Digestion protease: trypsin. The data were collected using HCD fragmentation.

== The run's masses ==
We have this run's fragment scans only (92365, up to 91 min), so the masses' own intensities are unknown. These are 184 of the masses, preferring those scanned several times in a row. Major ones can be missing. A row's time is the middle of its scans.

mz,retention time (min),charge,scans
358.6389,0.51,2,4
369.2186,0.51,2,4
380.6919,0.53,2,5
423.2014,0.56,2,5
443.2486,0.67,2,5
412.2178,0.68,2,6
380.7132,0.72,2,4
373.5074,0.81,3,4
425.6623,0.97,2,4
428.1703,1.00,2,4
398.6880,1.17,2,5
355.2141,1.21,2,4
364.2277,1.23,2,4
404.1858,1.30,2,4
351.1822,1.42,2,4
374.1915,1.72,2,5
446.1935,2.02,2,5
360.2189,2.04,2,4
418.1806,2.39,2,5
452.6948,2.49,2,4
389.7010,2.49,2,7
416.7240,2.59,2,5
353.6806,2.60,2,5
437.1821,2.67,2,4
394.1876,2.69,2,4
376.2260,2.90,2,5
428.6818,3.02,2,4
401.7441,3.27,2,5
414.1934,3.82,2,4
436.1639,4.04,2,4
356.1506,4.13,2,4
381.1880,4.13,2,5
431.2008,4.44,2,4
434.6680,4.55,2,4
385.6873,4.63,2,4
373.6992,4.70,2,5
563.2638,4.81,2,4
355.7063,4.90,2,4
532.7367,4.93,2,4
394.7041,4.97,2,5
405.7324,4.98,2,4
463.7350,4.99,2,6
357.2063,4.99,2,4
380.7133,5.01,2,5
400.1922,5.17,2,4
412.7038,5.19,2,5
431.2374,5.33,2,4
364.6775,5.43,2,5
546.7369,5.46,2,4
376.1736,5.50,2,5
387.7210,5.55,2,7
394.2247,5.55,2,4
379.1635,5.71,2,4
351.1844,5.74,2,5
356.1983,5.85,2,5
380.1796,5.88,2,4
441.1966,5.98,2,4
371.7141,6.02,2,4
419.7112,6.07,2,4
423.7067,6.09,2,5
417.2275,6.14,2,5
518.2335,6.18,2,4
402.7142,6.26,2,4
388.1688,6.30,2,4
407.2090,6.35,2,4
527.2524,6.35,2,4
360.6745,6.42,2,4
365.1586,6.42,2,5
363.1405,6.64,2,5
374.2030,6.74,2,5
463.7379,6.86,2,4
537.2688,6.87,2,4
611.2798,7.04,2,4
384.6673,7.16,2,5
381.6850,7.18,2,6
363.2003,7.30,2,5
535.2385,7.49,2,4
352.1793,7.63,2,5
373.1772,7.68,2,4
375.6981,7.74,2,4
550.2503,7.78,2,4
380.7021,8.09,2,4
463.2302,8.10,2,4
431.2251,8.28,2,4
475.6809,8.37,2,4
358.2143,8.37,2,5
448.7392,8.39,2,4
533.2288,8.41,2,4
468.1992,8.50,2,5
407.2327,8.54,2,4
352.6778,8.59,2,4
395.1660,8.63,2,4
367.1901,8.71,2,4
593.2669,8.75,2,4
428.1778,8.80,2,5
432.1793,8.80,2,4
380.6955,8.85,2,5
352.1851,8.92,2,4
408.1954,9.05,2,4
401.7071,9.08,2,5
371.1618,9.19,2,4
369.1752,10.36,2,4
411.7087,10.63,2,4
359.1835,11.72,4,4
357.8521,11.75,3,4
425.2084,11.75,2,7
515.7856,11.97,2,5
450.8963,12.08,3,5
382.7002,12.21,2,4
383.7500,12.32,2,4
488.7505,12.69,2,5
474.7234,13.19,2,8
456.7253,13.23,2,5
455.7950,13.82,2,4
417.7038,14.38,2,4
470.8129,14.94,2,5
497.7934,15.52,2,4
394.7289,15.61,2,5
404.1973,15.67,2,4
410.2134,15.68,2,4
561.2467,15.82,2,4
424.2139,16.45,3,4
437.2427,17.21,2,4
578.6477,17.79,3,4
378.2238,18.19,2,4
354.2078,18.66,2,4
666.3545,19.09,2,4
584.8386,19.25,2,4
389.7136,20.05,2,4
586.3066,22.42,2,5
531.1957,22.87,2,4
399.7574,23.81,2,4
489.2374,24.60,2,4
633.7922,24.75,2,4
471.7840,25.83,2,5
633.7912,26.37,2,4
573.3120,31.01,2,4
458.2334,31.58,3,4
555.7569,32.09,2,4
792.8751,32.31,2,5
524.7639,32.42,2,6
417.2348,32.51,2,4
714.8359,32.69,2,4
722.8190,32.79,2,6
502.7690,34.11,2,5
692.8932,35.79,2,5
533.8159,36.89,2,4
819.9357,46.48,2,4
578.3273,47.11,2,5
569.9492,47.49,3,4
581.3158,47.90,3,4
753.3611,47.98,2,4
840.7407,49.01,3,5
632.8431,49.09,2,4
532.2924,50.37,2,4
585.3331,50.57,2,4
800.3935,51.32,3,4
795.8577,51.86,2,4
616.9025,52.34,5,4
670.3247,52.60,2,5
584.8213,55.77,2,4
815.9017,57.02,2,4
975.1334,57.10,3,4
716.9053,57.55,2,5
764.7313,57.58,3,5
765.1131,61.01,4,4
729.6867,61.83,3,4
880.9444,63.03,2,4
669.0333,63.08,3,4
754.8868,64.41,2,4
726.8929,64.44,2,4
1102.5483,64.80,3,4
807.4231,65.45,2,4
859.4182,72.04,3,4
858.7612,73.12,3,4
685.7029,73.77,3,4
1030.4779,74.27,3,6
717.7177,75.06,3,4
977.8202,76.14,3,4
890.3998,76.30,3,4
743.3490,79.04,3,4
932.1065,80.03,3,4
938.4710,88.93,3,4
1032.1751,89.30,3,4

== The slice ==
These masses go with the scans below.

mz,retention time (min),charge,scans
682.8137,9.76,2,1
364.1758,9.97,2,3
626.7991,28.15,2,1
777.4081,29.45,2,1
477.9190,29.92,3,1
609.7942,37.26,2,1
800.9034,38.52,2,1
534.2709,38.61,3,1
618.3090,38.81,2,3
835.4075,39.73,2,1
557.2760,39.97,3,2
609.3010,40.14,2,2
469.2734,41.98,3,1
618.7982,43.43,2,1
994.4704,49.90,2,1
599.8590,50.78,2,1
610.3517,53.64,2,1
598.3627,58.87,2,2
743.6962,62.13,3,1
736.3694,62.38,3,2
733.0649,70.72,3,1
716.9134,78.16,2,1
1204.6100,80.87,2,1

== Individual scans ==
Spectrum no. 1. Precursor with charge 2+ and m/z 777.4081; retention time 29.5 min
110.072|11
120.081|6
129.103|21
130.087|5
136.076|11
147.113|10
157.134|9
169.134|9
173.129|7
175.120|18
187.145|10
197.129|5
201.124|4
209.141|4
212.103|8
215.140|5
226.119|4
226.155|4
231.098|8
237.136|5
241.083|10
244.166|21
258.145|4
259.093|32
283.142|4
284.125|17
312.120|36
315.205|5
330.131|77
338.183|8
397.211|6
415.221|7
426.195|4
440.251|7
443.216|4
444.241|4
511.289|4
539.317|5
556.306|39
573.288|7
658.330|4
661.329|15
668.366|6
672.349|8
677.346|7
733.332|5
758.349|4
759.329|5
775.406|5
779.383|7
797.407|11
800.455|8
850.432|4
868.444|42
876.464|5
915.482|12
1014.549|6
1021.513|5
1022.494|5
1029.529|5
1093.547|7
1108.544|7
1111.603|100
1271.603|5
Matched peaks: y10 1111.603, b3 330.131, y10²⁺ 556.306, b3-H2O 312.120, b2 259.093, y2 244.166, y1-H2O 129.103, y8 915.482, b2-H2O 241.083, y1 147.113, int. PV-CO 169.134, y7 800.455, a2 231.098, b10-NH3 1093.547, a4 415.221, y5 573.288, int. PVDK 440.251, int. PVDKVE 668.366, y9 1014.549, int. PVDKV 539.317, y3 315.205, int. PV 197.129, y1-NH3 130.087, y2-H2O 226.155, b4 443.216
Leading candidate: EEAIPVDKVEEAPK [0.99]

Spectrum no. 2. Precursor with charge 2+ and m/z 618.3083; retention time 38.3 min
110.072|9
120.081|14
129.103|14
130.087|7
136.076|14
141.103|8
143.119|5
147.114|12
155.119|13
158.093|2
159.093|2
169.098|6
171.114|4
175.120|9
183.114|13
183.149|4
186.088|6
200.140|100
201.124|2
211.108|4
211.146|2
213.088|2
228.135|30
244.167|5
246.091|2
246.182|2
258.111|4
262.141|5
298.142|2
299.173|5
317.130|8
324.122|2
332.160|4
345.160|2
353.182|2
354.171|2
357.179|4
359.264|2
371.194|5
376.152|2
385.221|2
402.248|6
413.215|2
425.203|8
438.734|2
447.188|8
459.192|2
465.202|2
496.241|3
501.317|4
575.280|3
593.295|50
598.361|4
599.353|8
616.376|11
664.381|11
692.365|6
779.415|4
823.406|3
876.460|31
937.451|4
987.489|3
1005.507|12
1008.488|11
Matched peaks: a2 200.140, y5 593.295, b2 228.135, imm Y 136.076, y1-H2O 129.103, y1 147.114, y9 1008.488, int. PA-CO 141.103, int. PAYD 447.188, int. ANM 317.130, y3 425.203, y1-NH3 130.087, y6 692.365, int. AN 186.088, int. PA 169.098, b3 299.173, y2 262.141, b2-NH3 211.108, int. PAY 332.160, y8 937.451, y5-H2O 575.280, y4 496.241, y7 823.406, int. NMV 345.160, int. NM 246.091, int. AN-CO 158.093, a4 385.221, b4 413.215
Leading candidate: NIANMVPAYDK [0.99]
Apparently also in the isolation window: NIEPDYVGGLR (2+, m/z 616.82): y1 175.120, b3 357.179, y4 402.248, y5 501.317, y6 664.381, y8 876.460, y9 1005.507

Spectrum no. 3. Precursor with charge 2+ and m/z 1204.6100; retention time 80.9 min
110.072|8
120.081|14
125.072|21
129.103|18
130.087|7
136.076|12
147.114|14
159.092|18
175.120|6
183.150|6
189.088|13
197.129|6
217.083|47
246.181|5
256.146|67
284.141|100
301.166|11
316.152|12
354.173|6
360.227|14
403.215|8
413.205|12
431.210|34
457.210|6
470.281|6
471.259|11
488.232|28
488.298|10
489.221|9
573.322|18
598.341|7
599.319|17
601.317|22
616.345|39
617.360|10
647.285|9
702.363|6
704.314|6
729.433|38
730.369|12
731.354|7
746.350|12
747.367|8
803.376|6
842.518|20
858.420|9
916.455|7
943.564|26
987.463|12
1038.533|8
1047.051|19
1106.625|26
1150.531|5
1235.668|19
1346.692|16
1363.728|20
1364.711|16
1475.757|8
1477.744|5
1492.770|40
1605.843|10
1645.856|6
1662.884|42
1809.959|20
Matched peaks: int. PW 284.141, int. PW-CO 256.146, b2 217.083, y14 1662.884, y12 1492.770, y5 616.345, y6 729.433, int. PWF 431.210, int. PWFG 488.232, y8 943.564, y9 1106.625, int. PWFGI 601.317, y7 842.518, y11 1363.728, y15 1809.959, y10 1235.668, y17²⁺ 1047.051, imm W 159.092, y1-H2O 129.103, y5-NH3 599.319, y11-NH3 1346.692, y3 360.227, imm F 120.081, y1 147.114, a2 189.088, b3 316.152, b4 413.205, b6 746.350, imm Y 136.076, y4-NH3 471.259, y13 1605.843, y12-NH3 1475.757, y17-NH3²⁺ 1038.533, b8 916.455, y1-NH3 130.087, y14-NH3 1645.856, int. VP 197.129, b7 803.376, y2 246.181
Leading candidate: SEVPWFGIEQEYTLLQQNVK [0.99]

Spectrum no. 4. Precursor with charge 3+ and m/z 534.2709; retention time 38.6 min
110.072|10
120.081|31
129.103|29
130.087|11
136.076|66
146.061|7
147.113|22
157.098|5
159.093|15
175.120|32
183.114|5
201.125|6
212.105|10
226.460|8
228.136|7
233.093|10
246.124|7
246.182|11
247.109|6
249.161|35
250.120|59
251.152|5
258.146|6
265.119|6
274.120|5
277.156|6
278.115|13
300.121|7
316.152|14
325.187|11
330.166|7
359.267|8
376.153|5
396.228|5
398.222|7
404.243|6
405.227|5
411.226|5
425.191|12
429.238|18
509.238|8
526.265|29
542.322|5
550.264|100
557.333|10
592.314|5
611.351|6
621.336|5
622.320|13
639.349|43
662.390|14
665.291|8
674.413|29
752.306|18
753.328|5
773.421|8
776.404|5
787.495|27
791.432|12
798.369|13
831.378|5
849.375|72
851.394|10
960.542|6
Matched peaks: y4 550.264, y7 849.375, imm Y 136.076, b6 639.349, y1 175.120, b5 526.265, b6-NH3 622.320, y7²⁺ 425.191, int. PNL 325.187, y5 665.291, b5-NH3 509.238, int. PSD 300.121, a6 611.351, int. APNL 396.228, b6-H2O 621.336, int. DPY 376.153
Leading candidate: DKAPNLLPSDPYDR [0.90]

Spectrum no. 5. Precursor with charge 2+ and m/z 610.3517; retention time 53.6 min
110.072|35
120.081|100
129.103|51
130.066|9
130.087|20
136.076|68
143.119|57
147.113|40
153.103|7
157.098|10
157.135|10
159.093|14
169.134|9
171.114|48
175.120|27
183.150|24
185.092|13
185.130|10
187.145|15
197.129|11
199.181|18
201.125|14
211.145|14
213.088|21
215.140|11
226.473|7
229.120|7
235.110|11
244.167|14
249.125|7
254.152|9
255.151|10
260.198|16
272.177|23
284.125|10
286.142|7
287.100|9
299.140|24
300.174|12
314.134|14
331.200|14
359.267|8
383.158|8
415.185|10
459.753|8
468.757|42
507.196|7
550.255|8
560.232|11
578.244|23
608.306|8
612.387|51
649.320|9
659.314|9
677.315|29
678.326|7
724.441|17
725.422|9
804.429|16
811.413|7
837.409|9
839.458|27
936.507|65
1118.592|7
Matched peaks: imm Y 136.076, y8 936.507, a2 143.119, y1-H2O 129.103, b2 171.114, y8²⁺ 468.757, y1 147.113, int. PDTTYV 677.315, y7 839.458, y1-NH3 130.087, y2 260.198, int. PDT 314.134, int. PDTT 415.185, y3 359.267, y8-H2O²⁺ 459.753, b2-H2O 153.103
Leading candidate: GLLPDTTYVIK [0.99]

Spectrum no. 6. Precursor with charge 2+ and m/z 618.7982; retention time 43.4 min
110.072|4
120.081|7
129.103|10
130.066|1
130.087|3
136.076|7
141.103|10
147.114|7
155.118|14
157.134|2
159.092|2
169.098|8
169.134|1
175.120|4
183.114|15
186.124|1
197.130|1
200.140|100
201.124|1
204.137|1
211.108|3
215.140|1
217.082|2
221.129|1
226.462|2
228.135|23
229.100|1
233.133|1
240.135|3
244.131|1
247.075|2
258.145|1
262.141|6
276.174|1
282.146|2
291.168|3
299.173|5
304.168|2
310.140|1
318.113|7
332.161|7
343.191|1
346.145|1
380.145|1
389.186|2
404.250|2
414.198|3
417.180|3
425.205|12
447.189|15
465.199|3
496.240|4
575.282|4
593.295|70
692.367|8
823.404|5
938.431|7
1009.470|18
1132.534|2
Compared with scan 2, the neutral mass is about 0.98 Da heavier. The peaks in common include scan 2's b3, y1, y2, y3, y4, y5, y6 and y7. Moved by the same mass: scan 2's b4 to 414.198, y8 to 938.431, y9 to 1009.470.
Matched peaks: a2 200.140, y5 593.295, b2 228.135, y9 1009.470, int. PAYD 447.189, y3 425.205, y1-H2O 129.103, int. PA-CO 141.103, int. PA 169.098, y6 692.367, int. AN[+0.9840]M 318.113, y8 938.431, int. PAY 332.161, y1 147.114, imm Y 136.076, y2 262.141, b3 299.173, y7 823.404, y5-H2O 575.282, y4 496.240, int. AN[+0.9840]MV 417.180, b4 414.198, y1-NH3 130.087, b2-NH3 211.108, b3-NH3 282.146, int. N[+0.9840]M 247.075, int. N[+0.9840]MV 346.145, int. VP-CO 169.134, y2-H2O 244.131, int. VP 197.130
Leading candidate: NIAN[+0.9840]MVPAYDK [0.99]

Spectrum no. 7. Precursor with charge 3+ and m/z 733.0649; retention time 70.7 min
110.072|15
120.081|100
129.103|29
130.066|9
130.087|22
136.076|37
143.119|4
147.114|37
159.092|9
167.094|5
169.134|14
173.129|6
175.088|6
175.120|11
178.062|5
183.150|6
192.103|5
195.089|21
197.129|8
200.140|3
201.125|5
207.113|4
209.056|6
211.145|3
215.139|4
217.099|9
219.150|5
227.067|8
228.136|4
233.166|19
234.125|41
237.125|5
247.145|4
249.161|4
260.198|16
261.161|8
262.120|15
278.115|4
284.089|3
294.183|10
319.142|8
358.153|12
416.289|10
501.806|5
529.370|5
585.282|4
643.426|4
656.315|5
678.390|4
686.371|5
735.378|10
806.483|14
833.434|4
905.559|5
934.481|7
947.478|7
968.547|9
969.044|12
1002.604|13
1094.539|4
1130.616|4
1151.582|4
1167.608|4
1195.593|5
Matched peaks: imm F 120.081, a2 234.125, y1 147.114, imm Y 136.076, y1-H2O 129.103, y1-NH3 130.087, int. LF-CO 233.166, y2 260.198, b2 262.120, y7 806.483, int. PV-CO 169.134, y9 1002.604, y17²⁺ M+1 969.044, y4 416.289, y17²⁺ 968.547, int. PV 197.129, b3 319.142, int. LF 261.161, b8 947.478, y8 905.559, y9²⁺ 501.806, y5 529.370, b10 1195.593, int. NI 228.136, b9 1094.539, a10 1167.608, int. YN 278.115, y6 643.426, int. NI-CO 200.140
Leading candidate: NFGLFRPDFTPVYNIGVLK [0.99]

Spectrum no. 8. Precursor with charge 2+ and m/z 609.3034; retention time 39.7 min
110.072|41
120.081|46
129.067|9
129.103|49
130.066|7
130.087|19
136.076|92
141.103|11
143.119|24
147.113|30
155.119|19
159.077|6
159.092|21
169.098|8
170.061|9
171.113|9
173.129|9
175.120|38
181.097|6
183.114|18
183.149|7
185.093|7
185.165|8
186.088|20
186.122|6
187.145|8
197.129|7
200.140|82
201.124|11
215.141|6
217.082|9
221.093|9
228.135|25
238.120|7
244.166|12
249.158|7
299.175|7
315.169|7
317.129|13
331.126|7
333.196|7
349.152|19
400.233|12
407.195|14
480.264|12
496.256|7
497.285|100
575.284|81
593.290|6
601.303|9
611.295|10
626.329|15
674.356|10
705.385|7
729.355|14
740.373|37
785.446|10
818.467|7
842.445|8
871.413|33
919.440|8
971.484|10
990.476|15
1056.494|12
Compared with scan 2, the neutral mass is about 18.01 Da lighter. Recurring here: scan 2's b2, b3 and y1. Shifted by that mass: scan 2's y3 to 407.195, y5 to 575.284, y6 to 674.356, y8 to 919.440, y9 to 990.476.
Matched peaks: imm Y 136.076, a2 200.140, y5 575.284, y1-H2O 129.103, b7 740.373, y1 147.113, b2 228.135, y1-NH3 130.087, y9 990.476, y3 407.195, int. ANM 317.129, y6 674.356, y8 919.440, b3 299.175
Leading candidate: NIANMVPAYD[-18.0106]K [0.85]

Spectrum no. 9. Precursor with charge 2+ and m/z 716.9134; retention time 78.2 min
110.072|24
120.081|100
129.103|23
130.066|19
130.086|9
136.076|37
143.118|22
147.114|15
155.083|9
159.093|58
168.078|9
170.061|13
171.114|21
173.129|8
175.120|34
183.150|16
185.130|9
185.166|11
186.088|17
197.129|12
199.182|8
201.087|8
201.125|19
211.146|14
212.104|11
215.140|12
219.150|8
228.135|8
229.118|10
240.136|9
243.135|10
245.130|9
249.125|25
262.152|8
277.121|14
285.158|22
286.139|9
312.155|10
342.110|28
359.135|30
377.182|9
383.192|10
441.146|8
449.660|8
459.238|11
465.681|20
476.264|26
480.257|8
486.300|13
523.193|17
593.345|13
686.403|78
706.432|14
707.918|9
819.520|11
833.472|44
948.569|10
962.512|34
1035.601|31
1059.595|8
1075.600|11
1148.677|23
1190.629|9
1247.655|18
Matched peaks: imm F 120.081, y1 175.120, y9 1035.601, y10 1148.677, b3 285.158, b2 186.088, y6 706.432, y5 593.345, y7 819.520, y8 948.569, y2-NH3 245.130, b2-H2O 168.078, parent-H2O²⁺ 707.918, y2 262.152, y4 480.257
Leading candidate: QGVISELIIAFSR [0.99]

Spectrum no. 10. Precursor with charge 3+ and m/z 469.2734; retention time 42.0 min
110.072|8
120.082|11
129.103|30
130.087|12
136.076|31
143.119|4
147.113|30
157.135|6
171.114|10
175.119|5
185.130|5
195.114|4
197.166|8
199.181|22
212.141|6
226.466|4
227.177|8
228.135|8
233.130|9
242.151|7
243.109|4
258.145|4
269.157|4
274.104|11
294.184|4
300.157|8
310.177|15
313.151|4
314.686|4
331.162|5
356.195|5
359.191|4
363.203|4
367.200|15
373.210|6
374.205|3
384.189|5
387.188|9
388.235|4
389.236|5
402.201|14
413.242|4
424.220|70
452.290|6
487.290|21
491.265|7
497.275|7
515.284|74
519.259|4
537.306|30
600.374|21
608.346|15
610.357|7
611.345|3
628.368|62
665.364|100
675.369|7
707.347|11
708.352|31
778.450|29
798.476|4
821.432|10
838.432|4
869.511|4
Matched peaks: y7 665.364, b5 515.284, y4 424.220, b6 628.368, imm Y 136.076, y5 537.306, y1-H2O 129.103, y1 147.113, y8 778.450, int. IL-CO 199.181, a5 487.290, a6 600.374, y2 310.177, y6 608.346, y3 367.200, b4 402.201, y1-NH3 130.087, int. SDA 274.104, int. LG 171.114, int. SDAI 387.188, int. DAI 300.157, int. IGG 228.135, int. IL 227.177, b6-H2O 610.357, b5-H2O 497.275, int. LGA 242.151, int. AI-CO 157.135, b3 331.162, b4-H2O 384.189, int. AI 185.130, int. DAIL 413.242, b8 798.476, b5²⁺ 258.145, b9 869.511, b6²⁺ 314.686, b3-H2O 313.151, y5²⁺ 269.157, int. LG-CO 143.119, b6-NH3 611.345, a4 374.205
Leading candidate: KSDAILLGAIGGYK [0.99]

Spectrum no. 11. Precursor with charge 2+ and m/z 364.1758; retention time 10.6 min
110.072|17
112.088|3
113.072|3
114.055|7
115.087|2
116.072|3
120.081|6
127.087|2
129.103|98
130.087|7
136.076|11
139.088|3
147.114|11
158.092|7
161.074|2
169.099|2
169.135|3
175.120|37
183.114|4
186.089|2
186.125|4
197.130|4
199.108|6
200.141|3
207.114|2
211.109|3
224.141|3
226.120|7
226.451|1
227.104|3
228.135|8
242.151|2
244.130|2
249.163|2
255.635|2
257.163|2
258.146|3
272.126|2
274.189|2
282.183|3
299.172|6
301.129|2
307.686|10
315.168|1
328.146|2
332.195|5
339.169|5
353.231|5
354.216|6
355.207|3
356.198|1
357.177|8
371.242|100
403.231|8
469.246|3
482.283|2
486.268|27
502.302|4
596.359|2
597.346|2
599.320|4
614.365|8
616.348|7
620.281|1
Matched peaks: no ion series assigned
Leading candidate: no peptide assigned

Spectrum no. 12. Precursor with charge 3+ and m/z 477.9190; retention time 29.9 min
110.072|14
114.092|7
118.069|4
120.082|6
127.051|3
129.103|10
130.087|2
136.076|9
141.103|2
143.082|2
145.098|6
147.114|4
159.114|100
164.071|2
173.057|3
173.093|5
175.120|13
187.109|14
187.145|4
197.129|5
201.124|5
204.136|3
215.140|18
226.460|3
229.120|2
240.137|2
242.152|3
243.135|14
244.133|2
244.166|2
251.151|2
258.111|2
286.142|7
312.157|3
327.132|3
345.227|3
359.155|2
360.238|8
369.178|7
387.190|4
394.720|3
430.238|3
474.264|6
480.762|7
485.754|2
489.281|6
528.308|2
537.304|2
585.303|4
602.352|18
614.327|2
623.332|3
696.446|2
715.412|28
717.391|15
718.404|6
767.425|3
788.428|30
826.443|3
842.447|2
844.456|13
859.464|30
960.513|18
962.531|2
Matched peaks: a2 159.114, y8 859.464, y7 788.428, y9 960.513, int. LT 215.140, y6 717.391, b2 187.109, int. LE 243.135, y1 175.120, y3 360.238, y9²⁺ 480.762, int. GDL 286.142, y4 489.281, int. TA-CO 145.098, int. DL-CO 201.124, int. LT-H2O 197.129, int. TA 173.093, int. LT-CO 187.145, int. GDLT 387.190, y7²⁺ 394.720, y12²⁺ 623.332, y8²⁺ 430.238, int. GD 173.057, int. AA 143.082, int. DL 229.120, b4 359.155, y10²⁺ 537.304, b3 244.133, int. AAD 258.111, y8-NH3 842.447, y12-H2O²⁺ 614.327
Leading candidate: SVGDLTAADLEGKR [0.99]

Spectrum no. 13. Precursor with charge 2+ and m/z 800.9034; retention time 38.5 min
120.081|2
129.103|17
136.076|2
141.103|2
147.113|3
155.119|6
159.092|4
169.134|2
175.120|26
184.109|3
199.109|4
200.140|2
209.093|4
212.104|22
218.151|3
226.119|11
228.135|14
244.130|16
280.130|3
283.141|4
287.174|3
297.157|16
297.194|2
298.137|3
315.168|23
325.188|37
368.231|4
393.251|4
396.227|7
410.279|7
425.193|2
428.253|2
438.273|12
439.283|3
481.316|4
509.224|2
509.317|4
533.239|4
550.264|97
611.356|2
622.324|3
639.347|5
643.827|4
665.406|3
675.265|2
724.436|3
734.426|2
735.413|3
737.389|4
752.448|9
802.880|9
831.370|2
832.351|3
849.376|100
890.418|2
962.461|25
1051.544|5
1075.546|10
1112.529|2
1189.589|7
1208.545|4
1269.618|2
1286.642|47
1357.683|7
The same neutral mass as scan 4, in a different charge state and at about the same time. Shared peaks include that scan's b6, y1, y4, y7 and y7²⁺.
Matched peaks: y7 849.376, y4 550.264, y11 1286.642, int. PNL 325.188, y1 175.120, y8 962.461, b3 315.168, int. PN 212.104, b2 244.130, b3-H2O 297.157, int. NL 228.135, int. PNLL 438.273, b2-H2O 226.119, y9 1075.546, int. APNL 396.227, y10 1189.589, y12 1357.683, b10 1051.544, b6 639.347, y11²⁺ 643.827, y4-NH3 533.239, int. APN 283.141, b7-NH3 735.413, a3 287.174, b6-NH3 622.324, y7-NH3 832.351, int. PN-CO 184.109, imm Y 136.076, b7-H2O 734.426, y7-H2O 831.370, int. PSDPYD 675.265, int. KA 200.140, y11-NH3 1269.618, a6 611.356, y7²⁺ 425.193, int. KAP 297.194
Leading candidate: DKAPNLLPSDPYDR [0.99]

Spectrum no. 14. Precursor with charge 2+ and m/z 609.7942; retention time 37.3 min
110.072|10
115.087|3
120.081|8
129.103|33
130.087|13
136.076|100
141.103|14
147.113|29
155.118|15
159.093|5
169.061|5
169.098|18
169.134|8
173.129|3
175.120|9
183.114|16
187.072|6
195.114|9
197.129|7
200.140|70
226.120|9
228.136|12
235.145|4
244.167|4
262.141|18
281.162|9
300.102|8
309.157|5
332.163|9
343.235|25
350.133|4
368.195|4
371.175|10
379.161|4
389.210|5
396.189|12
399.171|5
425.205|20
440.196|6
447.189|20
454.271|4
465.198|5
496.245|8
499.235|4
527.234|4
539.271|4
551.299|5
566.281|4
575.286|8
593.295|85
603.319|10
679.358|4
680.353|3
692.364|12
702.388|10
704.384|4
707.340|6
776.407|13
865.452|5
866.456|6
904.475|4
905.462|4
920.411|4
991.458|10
Compared with scan 2, the neutral mass is about 17.03 Da lighter. The peaks in common include that scan's b2, y1, y2, y3, y4, y5 and y6. Shifted by that mass: scan 2's b4 to 396.189, y9 to 991.458.
Matched peaks: imm Y 136.076, y5 593.295, a2 200.140, y1-H2O 129.103, y1 147.113, y3 425.205, int. PAYD 447.189, int. PA 169.098, y2 262.141, int. PA-CO 141.103, y1-NH3 130.087, b4 396.189, b2 228.136, y6 692.364, y9 991.458, b3-H2O 281.162, int. PAY 332.163, int. AN[-17.0265]M 300.102, int. VP-CO 169.134, y4 496.245, y5-H2O 575.286, int. VP 197.129, int. AN[-17.0265]MV 399.171, int. AN[-17.0265] 169.061, b4-NH3 379.161, a5 499.235, a4 368.195, int. AYD 350.133, b5 527.234
Leading candidate: NIAN[-17.0265]MVPAYDK [0.75]

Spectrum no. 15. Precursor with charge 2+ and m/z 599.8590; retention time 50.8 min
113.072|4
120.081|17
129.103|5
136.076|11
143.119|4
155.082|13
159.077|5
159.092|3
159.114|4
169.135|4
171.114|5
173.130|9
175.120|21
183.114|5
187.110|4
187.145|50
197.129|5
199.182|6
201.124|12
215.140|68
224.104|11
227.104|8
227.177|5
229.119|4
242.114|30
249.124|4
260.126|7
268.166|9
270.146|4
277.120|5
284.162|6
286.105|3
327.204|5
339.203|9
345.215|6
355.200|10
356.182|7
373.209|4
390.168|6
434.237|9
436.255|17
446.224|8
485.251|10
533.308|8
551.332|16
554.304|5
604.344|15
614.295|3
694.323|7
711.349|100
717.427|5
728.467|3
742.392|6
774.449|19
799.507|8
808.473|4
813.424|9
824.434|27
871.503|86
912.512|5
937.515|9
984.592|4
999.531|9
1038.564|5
Matched peaks: y9 871.503, b2 215.140, a2 187.145, int. ATS-H2O 242.114, y1 175.120, y8 774.449, y9²⁺ 436.255, y6 604.344, int. PGLA 339.203, int. IPG 268.166, y4 434.237, y5 533.308, int. ATS 260.126, b2-H2O 197.129, y7 717.427, y10 984.592
Leading candidate: TLIPGLAVATSR [0.99]

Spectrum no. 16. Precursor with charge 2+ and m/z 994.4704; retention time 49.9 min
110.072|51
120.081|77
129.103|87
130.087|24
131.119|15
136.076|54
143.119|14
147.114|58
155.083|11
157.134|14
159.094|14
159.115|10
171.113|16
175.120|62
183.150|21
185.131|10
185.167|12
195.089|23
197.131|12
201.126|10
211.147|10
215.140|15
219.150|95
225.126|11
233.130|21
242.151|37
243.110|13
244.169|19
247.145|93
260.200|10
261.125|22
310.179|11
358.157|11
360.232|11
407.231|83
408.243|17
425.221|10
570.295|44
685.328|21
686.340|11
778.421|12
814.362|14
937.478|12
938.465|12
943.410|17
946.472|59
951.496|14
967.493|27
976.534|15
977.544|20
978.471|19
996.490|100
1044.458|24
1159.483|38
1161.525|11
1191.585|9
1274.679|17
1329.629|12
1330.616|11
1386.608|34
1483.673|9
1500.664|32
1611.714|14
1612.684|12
Matched peaks: a2 219.150, b2 247.145, y1-H2O 129.103, y3 407.231, imm F 120.081, y1 147.114, imm Y 136.076, y4 570.295, y9 1159.483, int. IQ 242.151, y12 1386.608, y13 1500.664, y8 1044.458, y1-NH3 130.087, int. YP 261.125, int. YP-CO 233.130, y5 685.328, y7 943.410, int. GI 171.113, int. GI-CO 143.119, y6 814.362, int. QN 243.110, y2 310.179, b3 360.232
Leading candidate: FVIQNGGIDTEEDYPYK [0.99]

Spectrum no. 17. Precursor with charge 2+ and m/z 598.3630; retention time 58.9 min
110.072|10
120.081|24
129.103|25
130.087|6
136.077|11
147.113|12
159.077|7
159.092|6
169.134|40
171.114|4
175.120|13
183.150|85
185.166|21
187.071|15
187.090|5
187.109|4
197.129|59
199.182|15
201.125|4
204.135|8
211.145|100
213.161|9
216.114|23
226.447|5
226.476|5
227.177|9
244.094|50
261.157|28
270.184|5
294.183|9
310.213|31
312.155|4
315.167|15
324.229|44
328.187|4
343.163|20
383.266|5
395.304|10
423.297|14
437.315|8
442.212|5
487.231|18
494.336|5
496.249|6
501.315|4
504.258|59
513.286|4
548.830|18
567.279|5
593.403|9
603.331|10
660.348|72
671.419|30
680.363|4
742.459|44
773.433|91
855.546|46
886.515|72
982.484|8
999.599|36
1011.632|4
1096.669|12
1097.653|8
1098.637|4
Matched peaks: int. PL 211.145, y8 773.433, int. PL-CO 183.150, y9 886.515, y7 660.348, b2 197.129, y5 504.258, int. PLI 324.229, a2 169.134, y10 999.599, b3 310.213, y3 261.157, y11²⁺ 548.830, y5-NH3 487.231, int. LI-CO 199.182, b4 423.297, y6 603.331, a4 395.304, b6 593.403, int. LI 227.177, y2 204.135, int. PLIL 437.315, imm W 159.092, int. PLILG 494.336, int. ILGV 383.266, int. LGV 270.184, int. LG 171.114, y2-NH3 187.109
Leading candidate: VPLILGVWGGKG [0.99]

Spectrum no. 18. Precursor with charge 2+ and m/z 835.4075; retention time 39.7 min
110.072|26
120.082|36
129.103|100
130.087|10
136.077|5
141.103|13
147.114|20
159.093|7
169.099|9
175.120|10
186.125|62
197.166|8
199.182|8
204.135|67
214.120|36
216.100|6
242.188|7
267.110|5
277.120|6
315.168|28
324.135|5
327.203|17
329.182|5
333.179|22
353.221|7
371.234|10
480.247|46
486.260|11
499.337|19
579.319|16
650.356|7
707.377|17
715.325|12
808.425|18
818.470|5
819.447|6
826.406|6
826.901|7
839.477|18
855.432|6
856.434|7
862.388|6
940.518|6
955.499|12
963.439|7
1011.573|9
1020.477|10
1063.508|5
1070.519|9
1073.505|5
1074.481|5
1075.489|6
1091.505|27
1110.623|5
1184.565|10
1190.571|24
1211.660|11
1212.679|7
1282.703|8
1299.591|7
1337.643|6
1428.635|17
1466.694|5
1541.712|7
Matched peaks: y1-H2O 129.103, y2 204.135, y2-H2O 186.125, y4 480.247, imm F 120.082, y3-H2O 315.168, b10 1091.505, b11 1190.571, y3 333.179, y1 147.114, y8 808.425, y7 707.377, y13 1428.635, y5 579.319, y9 955.499, b6 715.325, b4 486.260, y11 1184.565, y1-NH3 130.087, b3 371.234, b9 1020.477, y10 1070.519, y12 1299.591, y14 1541.712, b2 242.188, b8 963.439, b3-H2O 353.221, parent-NH3²⁺ 826.901, y6 650.356, b7 862.388, b10-NH3 M+1 1075.489, int. FE 277.120, b12 1337.643, parent-H2O²⁺ 826.406, a10 1063.508, b10-NH3 1074.481, b10-H2O 1073.505, int. TGAV 329.182, b13 1466.694
Leading candidate: KLEDNDFTGAVFEGK [0.99]

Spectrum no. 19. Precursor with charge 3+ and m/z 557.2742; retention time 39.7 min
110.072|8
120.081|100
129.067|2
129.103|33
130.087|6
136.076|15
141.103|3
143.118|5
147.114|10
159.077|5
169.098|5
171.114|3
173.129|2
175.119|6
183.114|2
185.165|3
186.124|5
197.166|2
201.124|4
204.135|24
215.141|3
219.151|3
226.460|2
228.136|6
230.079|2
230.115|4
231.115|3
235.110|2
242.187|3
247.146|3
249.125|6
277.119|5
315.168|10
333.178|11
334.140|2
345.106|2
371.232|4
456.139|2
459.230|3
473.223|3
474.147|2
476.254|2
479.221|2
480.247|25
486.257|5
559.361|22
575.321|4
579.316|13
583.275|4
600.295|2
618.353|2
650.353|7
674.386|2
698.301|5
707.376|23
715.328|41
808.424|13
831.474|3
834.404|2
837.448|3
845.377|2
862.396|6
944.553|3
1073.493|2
The same neutral mass as scan 18, at another charge and at about the same time. Shared peaks include scan 18's y1, y2, y3, y4, y5, y6, y7 and y8.
Matched peaks: imm F 120.081, b6 715.328, y1-H2O 129.103, y4 480.247, y2 204.135, y7 707.376, y8 808.424, y5 579.316, y3 333.178, y3-H2O 315.168, y1 147.114, y6 650.353, int. FT 249.125, b7 862.396, int. GAV 228.136, y1-NH3 130.087, y2-H2O 186.124, b6-NH3 698.301, int. FE 277.119, int. TG 159.077, int. AV-CO 143.118, b4 486.257, b5-NH3 583.275, int. TGA 230.115, b3 371.232, b2 242.187, int. VF 247.146, int. FT-H2O 231.115, int. AV 171.114, int. VF-CO 219.151, b8-H2O²⁺ 473.223, a7 834.404, b7-NH3 845.377, int. DN 230.079, int. GA 129.067, b5 600.295, int. DND 345.106, int. EDND 474.147, int. FEG 334.140, b10-H2O 1073.493
Leading candidate: KLEDNDFTGAVFEGK [0.99]

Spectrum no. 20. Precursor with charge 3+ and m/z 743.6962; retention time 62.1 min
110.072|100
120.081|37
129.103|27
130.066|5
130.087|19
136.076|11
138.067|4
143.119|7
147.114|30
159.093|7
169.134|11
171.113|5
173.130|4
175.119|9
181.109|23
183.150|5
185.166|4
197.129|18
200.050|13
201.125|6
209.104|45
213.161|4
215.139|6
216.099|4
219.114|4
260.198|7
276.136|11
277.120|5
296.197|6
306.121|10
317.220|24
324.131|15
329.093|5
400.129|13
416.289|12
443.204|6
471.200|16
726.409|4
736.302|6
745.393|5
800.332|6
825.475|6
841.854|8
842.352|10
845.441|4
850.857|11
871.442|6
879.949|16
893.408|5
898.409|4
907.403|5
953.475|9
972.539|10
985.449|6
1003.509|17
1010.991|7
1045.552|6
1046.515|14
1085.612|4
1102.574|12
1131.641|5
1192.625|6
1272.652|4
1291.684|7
Matched peaks: no ion series assigned
Leading candidate: unidentified

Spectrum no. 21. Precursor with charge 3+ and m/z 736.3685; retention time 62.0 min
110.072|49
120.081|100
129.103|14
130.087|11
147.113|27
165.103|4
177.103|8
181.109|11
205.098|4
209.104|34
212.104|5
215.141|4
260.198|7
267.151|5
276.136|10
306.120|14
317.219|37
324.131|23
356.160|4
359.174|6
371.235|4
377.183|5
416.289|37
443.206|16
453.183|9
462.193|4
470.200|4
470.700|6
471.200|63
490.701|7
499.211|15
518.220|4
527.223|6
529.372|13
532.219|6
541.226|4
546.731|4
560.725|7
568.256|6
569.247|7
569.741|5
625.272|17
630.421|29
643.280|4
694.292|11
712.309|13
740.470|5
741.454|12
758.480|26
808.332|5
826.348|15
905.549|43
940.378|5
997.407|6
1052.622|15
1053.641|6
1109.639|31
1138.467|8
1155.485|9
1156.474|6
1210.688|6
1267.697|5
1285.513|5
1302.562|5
Matched peaks: imm F 120.081, b4 471.200, imm H 110.072, y8 905.549, y3 317.219, y4 416.289, b2 209.104, y10 1109.639, y6 630.421, y1 147.113, y7 758.480, b3 324.131, b6 625.272, a4 443.206, b8 826.348, b10²⁺ 499.211, y9 1052.622, y1-H2O 129.103, b3-H2O 306.120, y5 529.372, b7 712.309, y7-NH3 741.454, a2 181.109, b7-H2O 694.292, y1-NH3 130.087, int. FQ 276.136, b12 1155.485, int. GF-CO 177.103, b12-NH3 1138.467, b12-H2O²⁺ 569.247, b10-NH3²⁺ 490.701, y2 260.198, int. FQT-H2O 359.174, b5 568.256, b9²⁺ 470.700, y11 1210.688, int. PGSNNG 527.223, b10 997.407, b8-H2O 808.332, int. FQT 377.183, b13 1302.562, y7-H2O 740.470, int. PGSN 356.160, int. GF 205.098, b11-NH3²⁺ 541.226, int. PGSNN 470.200, int. TI 215.141
Leading candidate: HADFPGSNNGTGFFQTIVGLK [0.99]

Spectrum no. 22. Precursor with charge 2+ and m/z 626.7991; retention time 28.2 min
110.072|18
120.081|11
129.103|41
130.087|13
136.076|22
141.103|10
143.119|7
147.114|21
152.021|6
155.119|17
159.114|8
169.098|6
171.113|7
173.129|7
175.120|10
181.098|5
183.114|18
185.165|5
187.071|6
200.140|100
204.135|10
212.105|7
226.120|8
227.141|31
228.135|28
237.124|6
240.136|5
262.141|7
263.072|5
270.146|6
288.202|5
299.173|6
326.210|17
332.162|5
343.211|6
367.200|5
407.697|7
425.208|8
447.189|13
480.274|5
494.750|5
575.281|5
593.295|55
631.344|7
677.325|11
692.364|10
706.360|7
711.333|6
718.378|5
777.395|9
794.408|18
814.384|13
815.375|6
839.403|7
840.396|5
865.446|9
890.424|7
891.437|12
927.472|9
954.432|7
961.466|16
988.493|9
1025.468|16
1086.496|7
Compared with scan 6, the neutral mass is about 16.00 Da heavier. Shared peaks include scan 6's b2, b3, y1, y2, y3, y5 and y6. Moved by the same mass: that scan's y7 to 839.403, y8 to 954.432, y9 to 1025.468.
Matched peaks: a2 200.140, y5 593.295, y1-H2O 129.103, b2 228.135, imm Y 136.076, y1 147.114, y9 1025.468, y9-CH4SO 961.466, int. PAYD 447.189, y1-NH3 130.087, y6 692.364, y3 425.208, y8-CH4SO 890.424, y8 954.432, y7 839.403, y2 262.141, b3 299.173, y5-H2O 575.281, int. PAY 332.162
Leading candidate: NIAN[+0.9840]M[+15.9949]VPAYDK [0.99]

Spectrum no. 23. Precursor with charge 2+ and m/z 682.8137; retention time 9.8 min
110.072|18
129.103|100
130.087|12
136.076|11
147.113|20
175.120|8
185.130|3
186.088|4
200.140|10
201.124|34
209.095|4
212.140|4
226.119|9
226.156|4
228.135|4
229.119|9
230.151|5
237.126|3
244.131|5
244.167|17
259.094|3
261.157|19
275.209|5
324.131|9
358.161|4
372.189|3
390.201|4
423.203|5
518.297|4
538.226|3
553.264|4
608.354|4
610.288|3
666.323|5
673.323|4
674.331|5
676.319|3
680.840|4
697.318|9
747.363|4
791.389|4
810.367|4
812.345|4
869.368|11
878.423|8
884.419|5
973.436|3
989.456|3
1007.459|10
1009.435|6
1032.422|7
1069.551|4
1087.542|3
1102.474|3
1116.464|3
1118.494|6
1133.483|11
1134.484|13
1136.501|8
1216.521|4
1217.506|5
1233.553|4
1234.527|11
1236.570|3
Matched peaks: y1-H2O 129.103, a2 201.124, y1 147.113, y1-NH3 130.087, y9 1007.459, b2 229.119, y10 1136.501, y8 878.423, y10-H2O 1118.494, y2 275.209, y7 791.389, b3 358.161, y4 518.297, y9-H2O 989.456, int. NEK 372.189
Leading candidate: DIEESSADNEKK [0.99]

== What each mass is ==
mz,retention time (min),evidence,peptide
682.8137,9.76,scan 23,DIEESSADNEKK
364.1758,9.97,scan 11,no label
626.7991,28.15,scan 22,NIAN[+0.9840]M[+15.9949]VPAYDK
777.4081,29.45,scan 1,EEAIPVDKVEEAPK
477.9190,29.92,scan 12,SVGDLTAADLEGKR
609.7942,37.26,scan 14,NIAN[-17.0265]MVPAYDK (uncertain)
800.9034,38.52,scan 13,DKAPNLLPSDPYDR
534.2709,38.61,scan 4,DKAPNLLPSDPYDR
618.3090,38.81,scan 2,NIANMVPAYDK
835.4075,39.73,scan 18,KLEDNDFTGAVFEGK
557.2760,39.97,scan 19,KLEDNDFTGAVFEGK
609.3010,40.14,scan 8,NIANMVPAYD[-18.0106]K
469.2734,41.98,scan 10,KSDAILLGAIGGYK
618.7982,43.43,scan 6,NIAN[+0.9840]MVPAYDK
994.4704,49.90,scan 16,FVIQNGGIDTEEDYPYK
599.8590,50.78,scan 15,TLIPGLAVATSR
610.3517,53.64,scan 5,GLLPDTTYVIK
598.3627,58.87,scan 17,VPLILGVWGGKG
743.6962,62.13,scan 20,no label
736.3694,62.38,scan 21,HADFPGSNNGTGFFQTIVGLK
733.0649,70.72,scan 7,NFGLFRPDFTPVYNIGVLK
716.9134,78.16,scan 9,QGVISELIIAFSR
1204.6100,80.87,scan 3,SEVPWFGIEQEYTLLQQNVK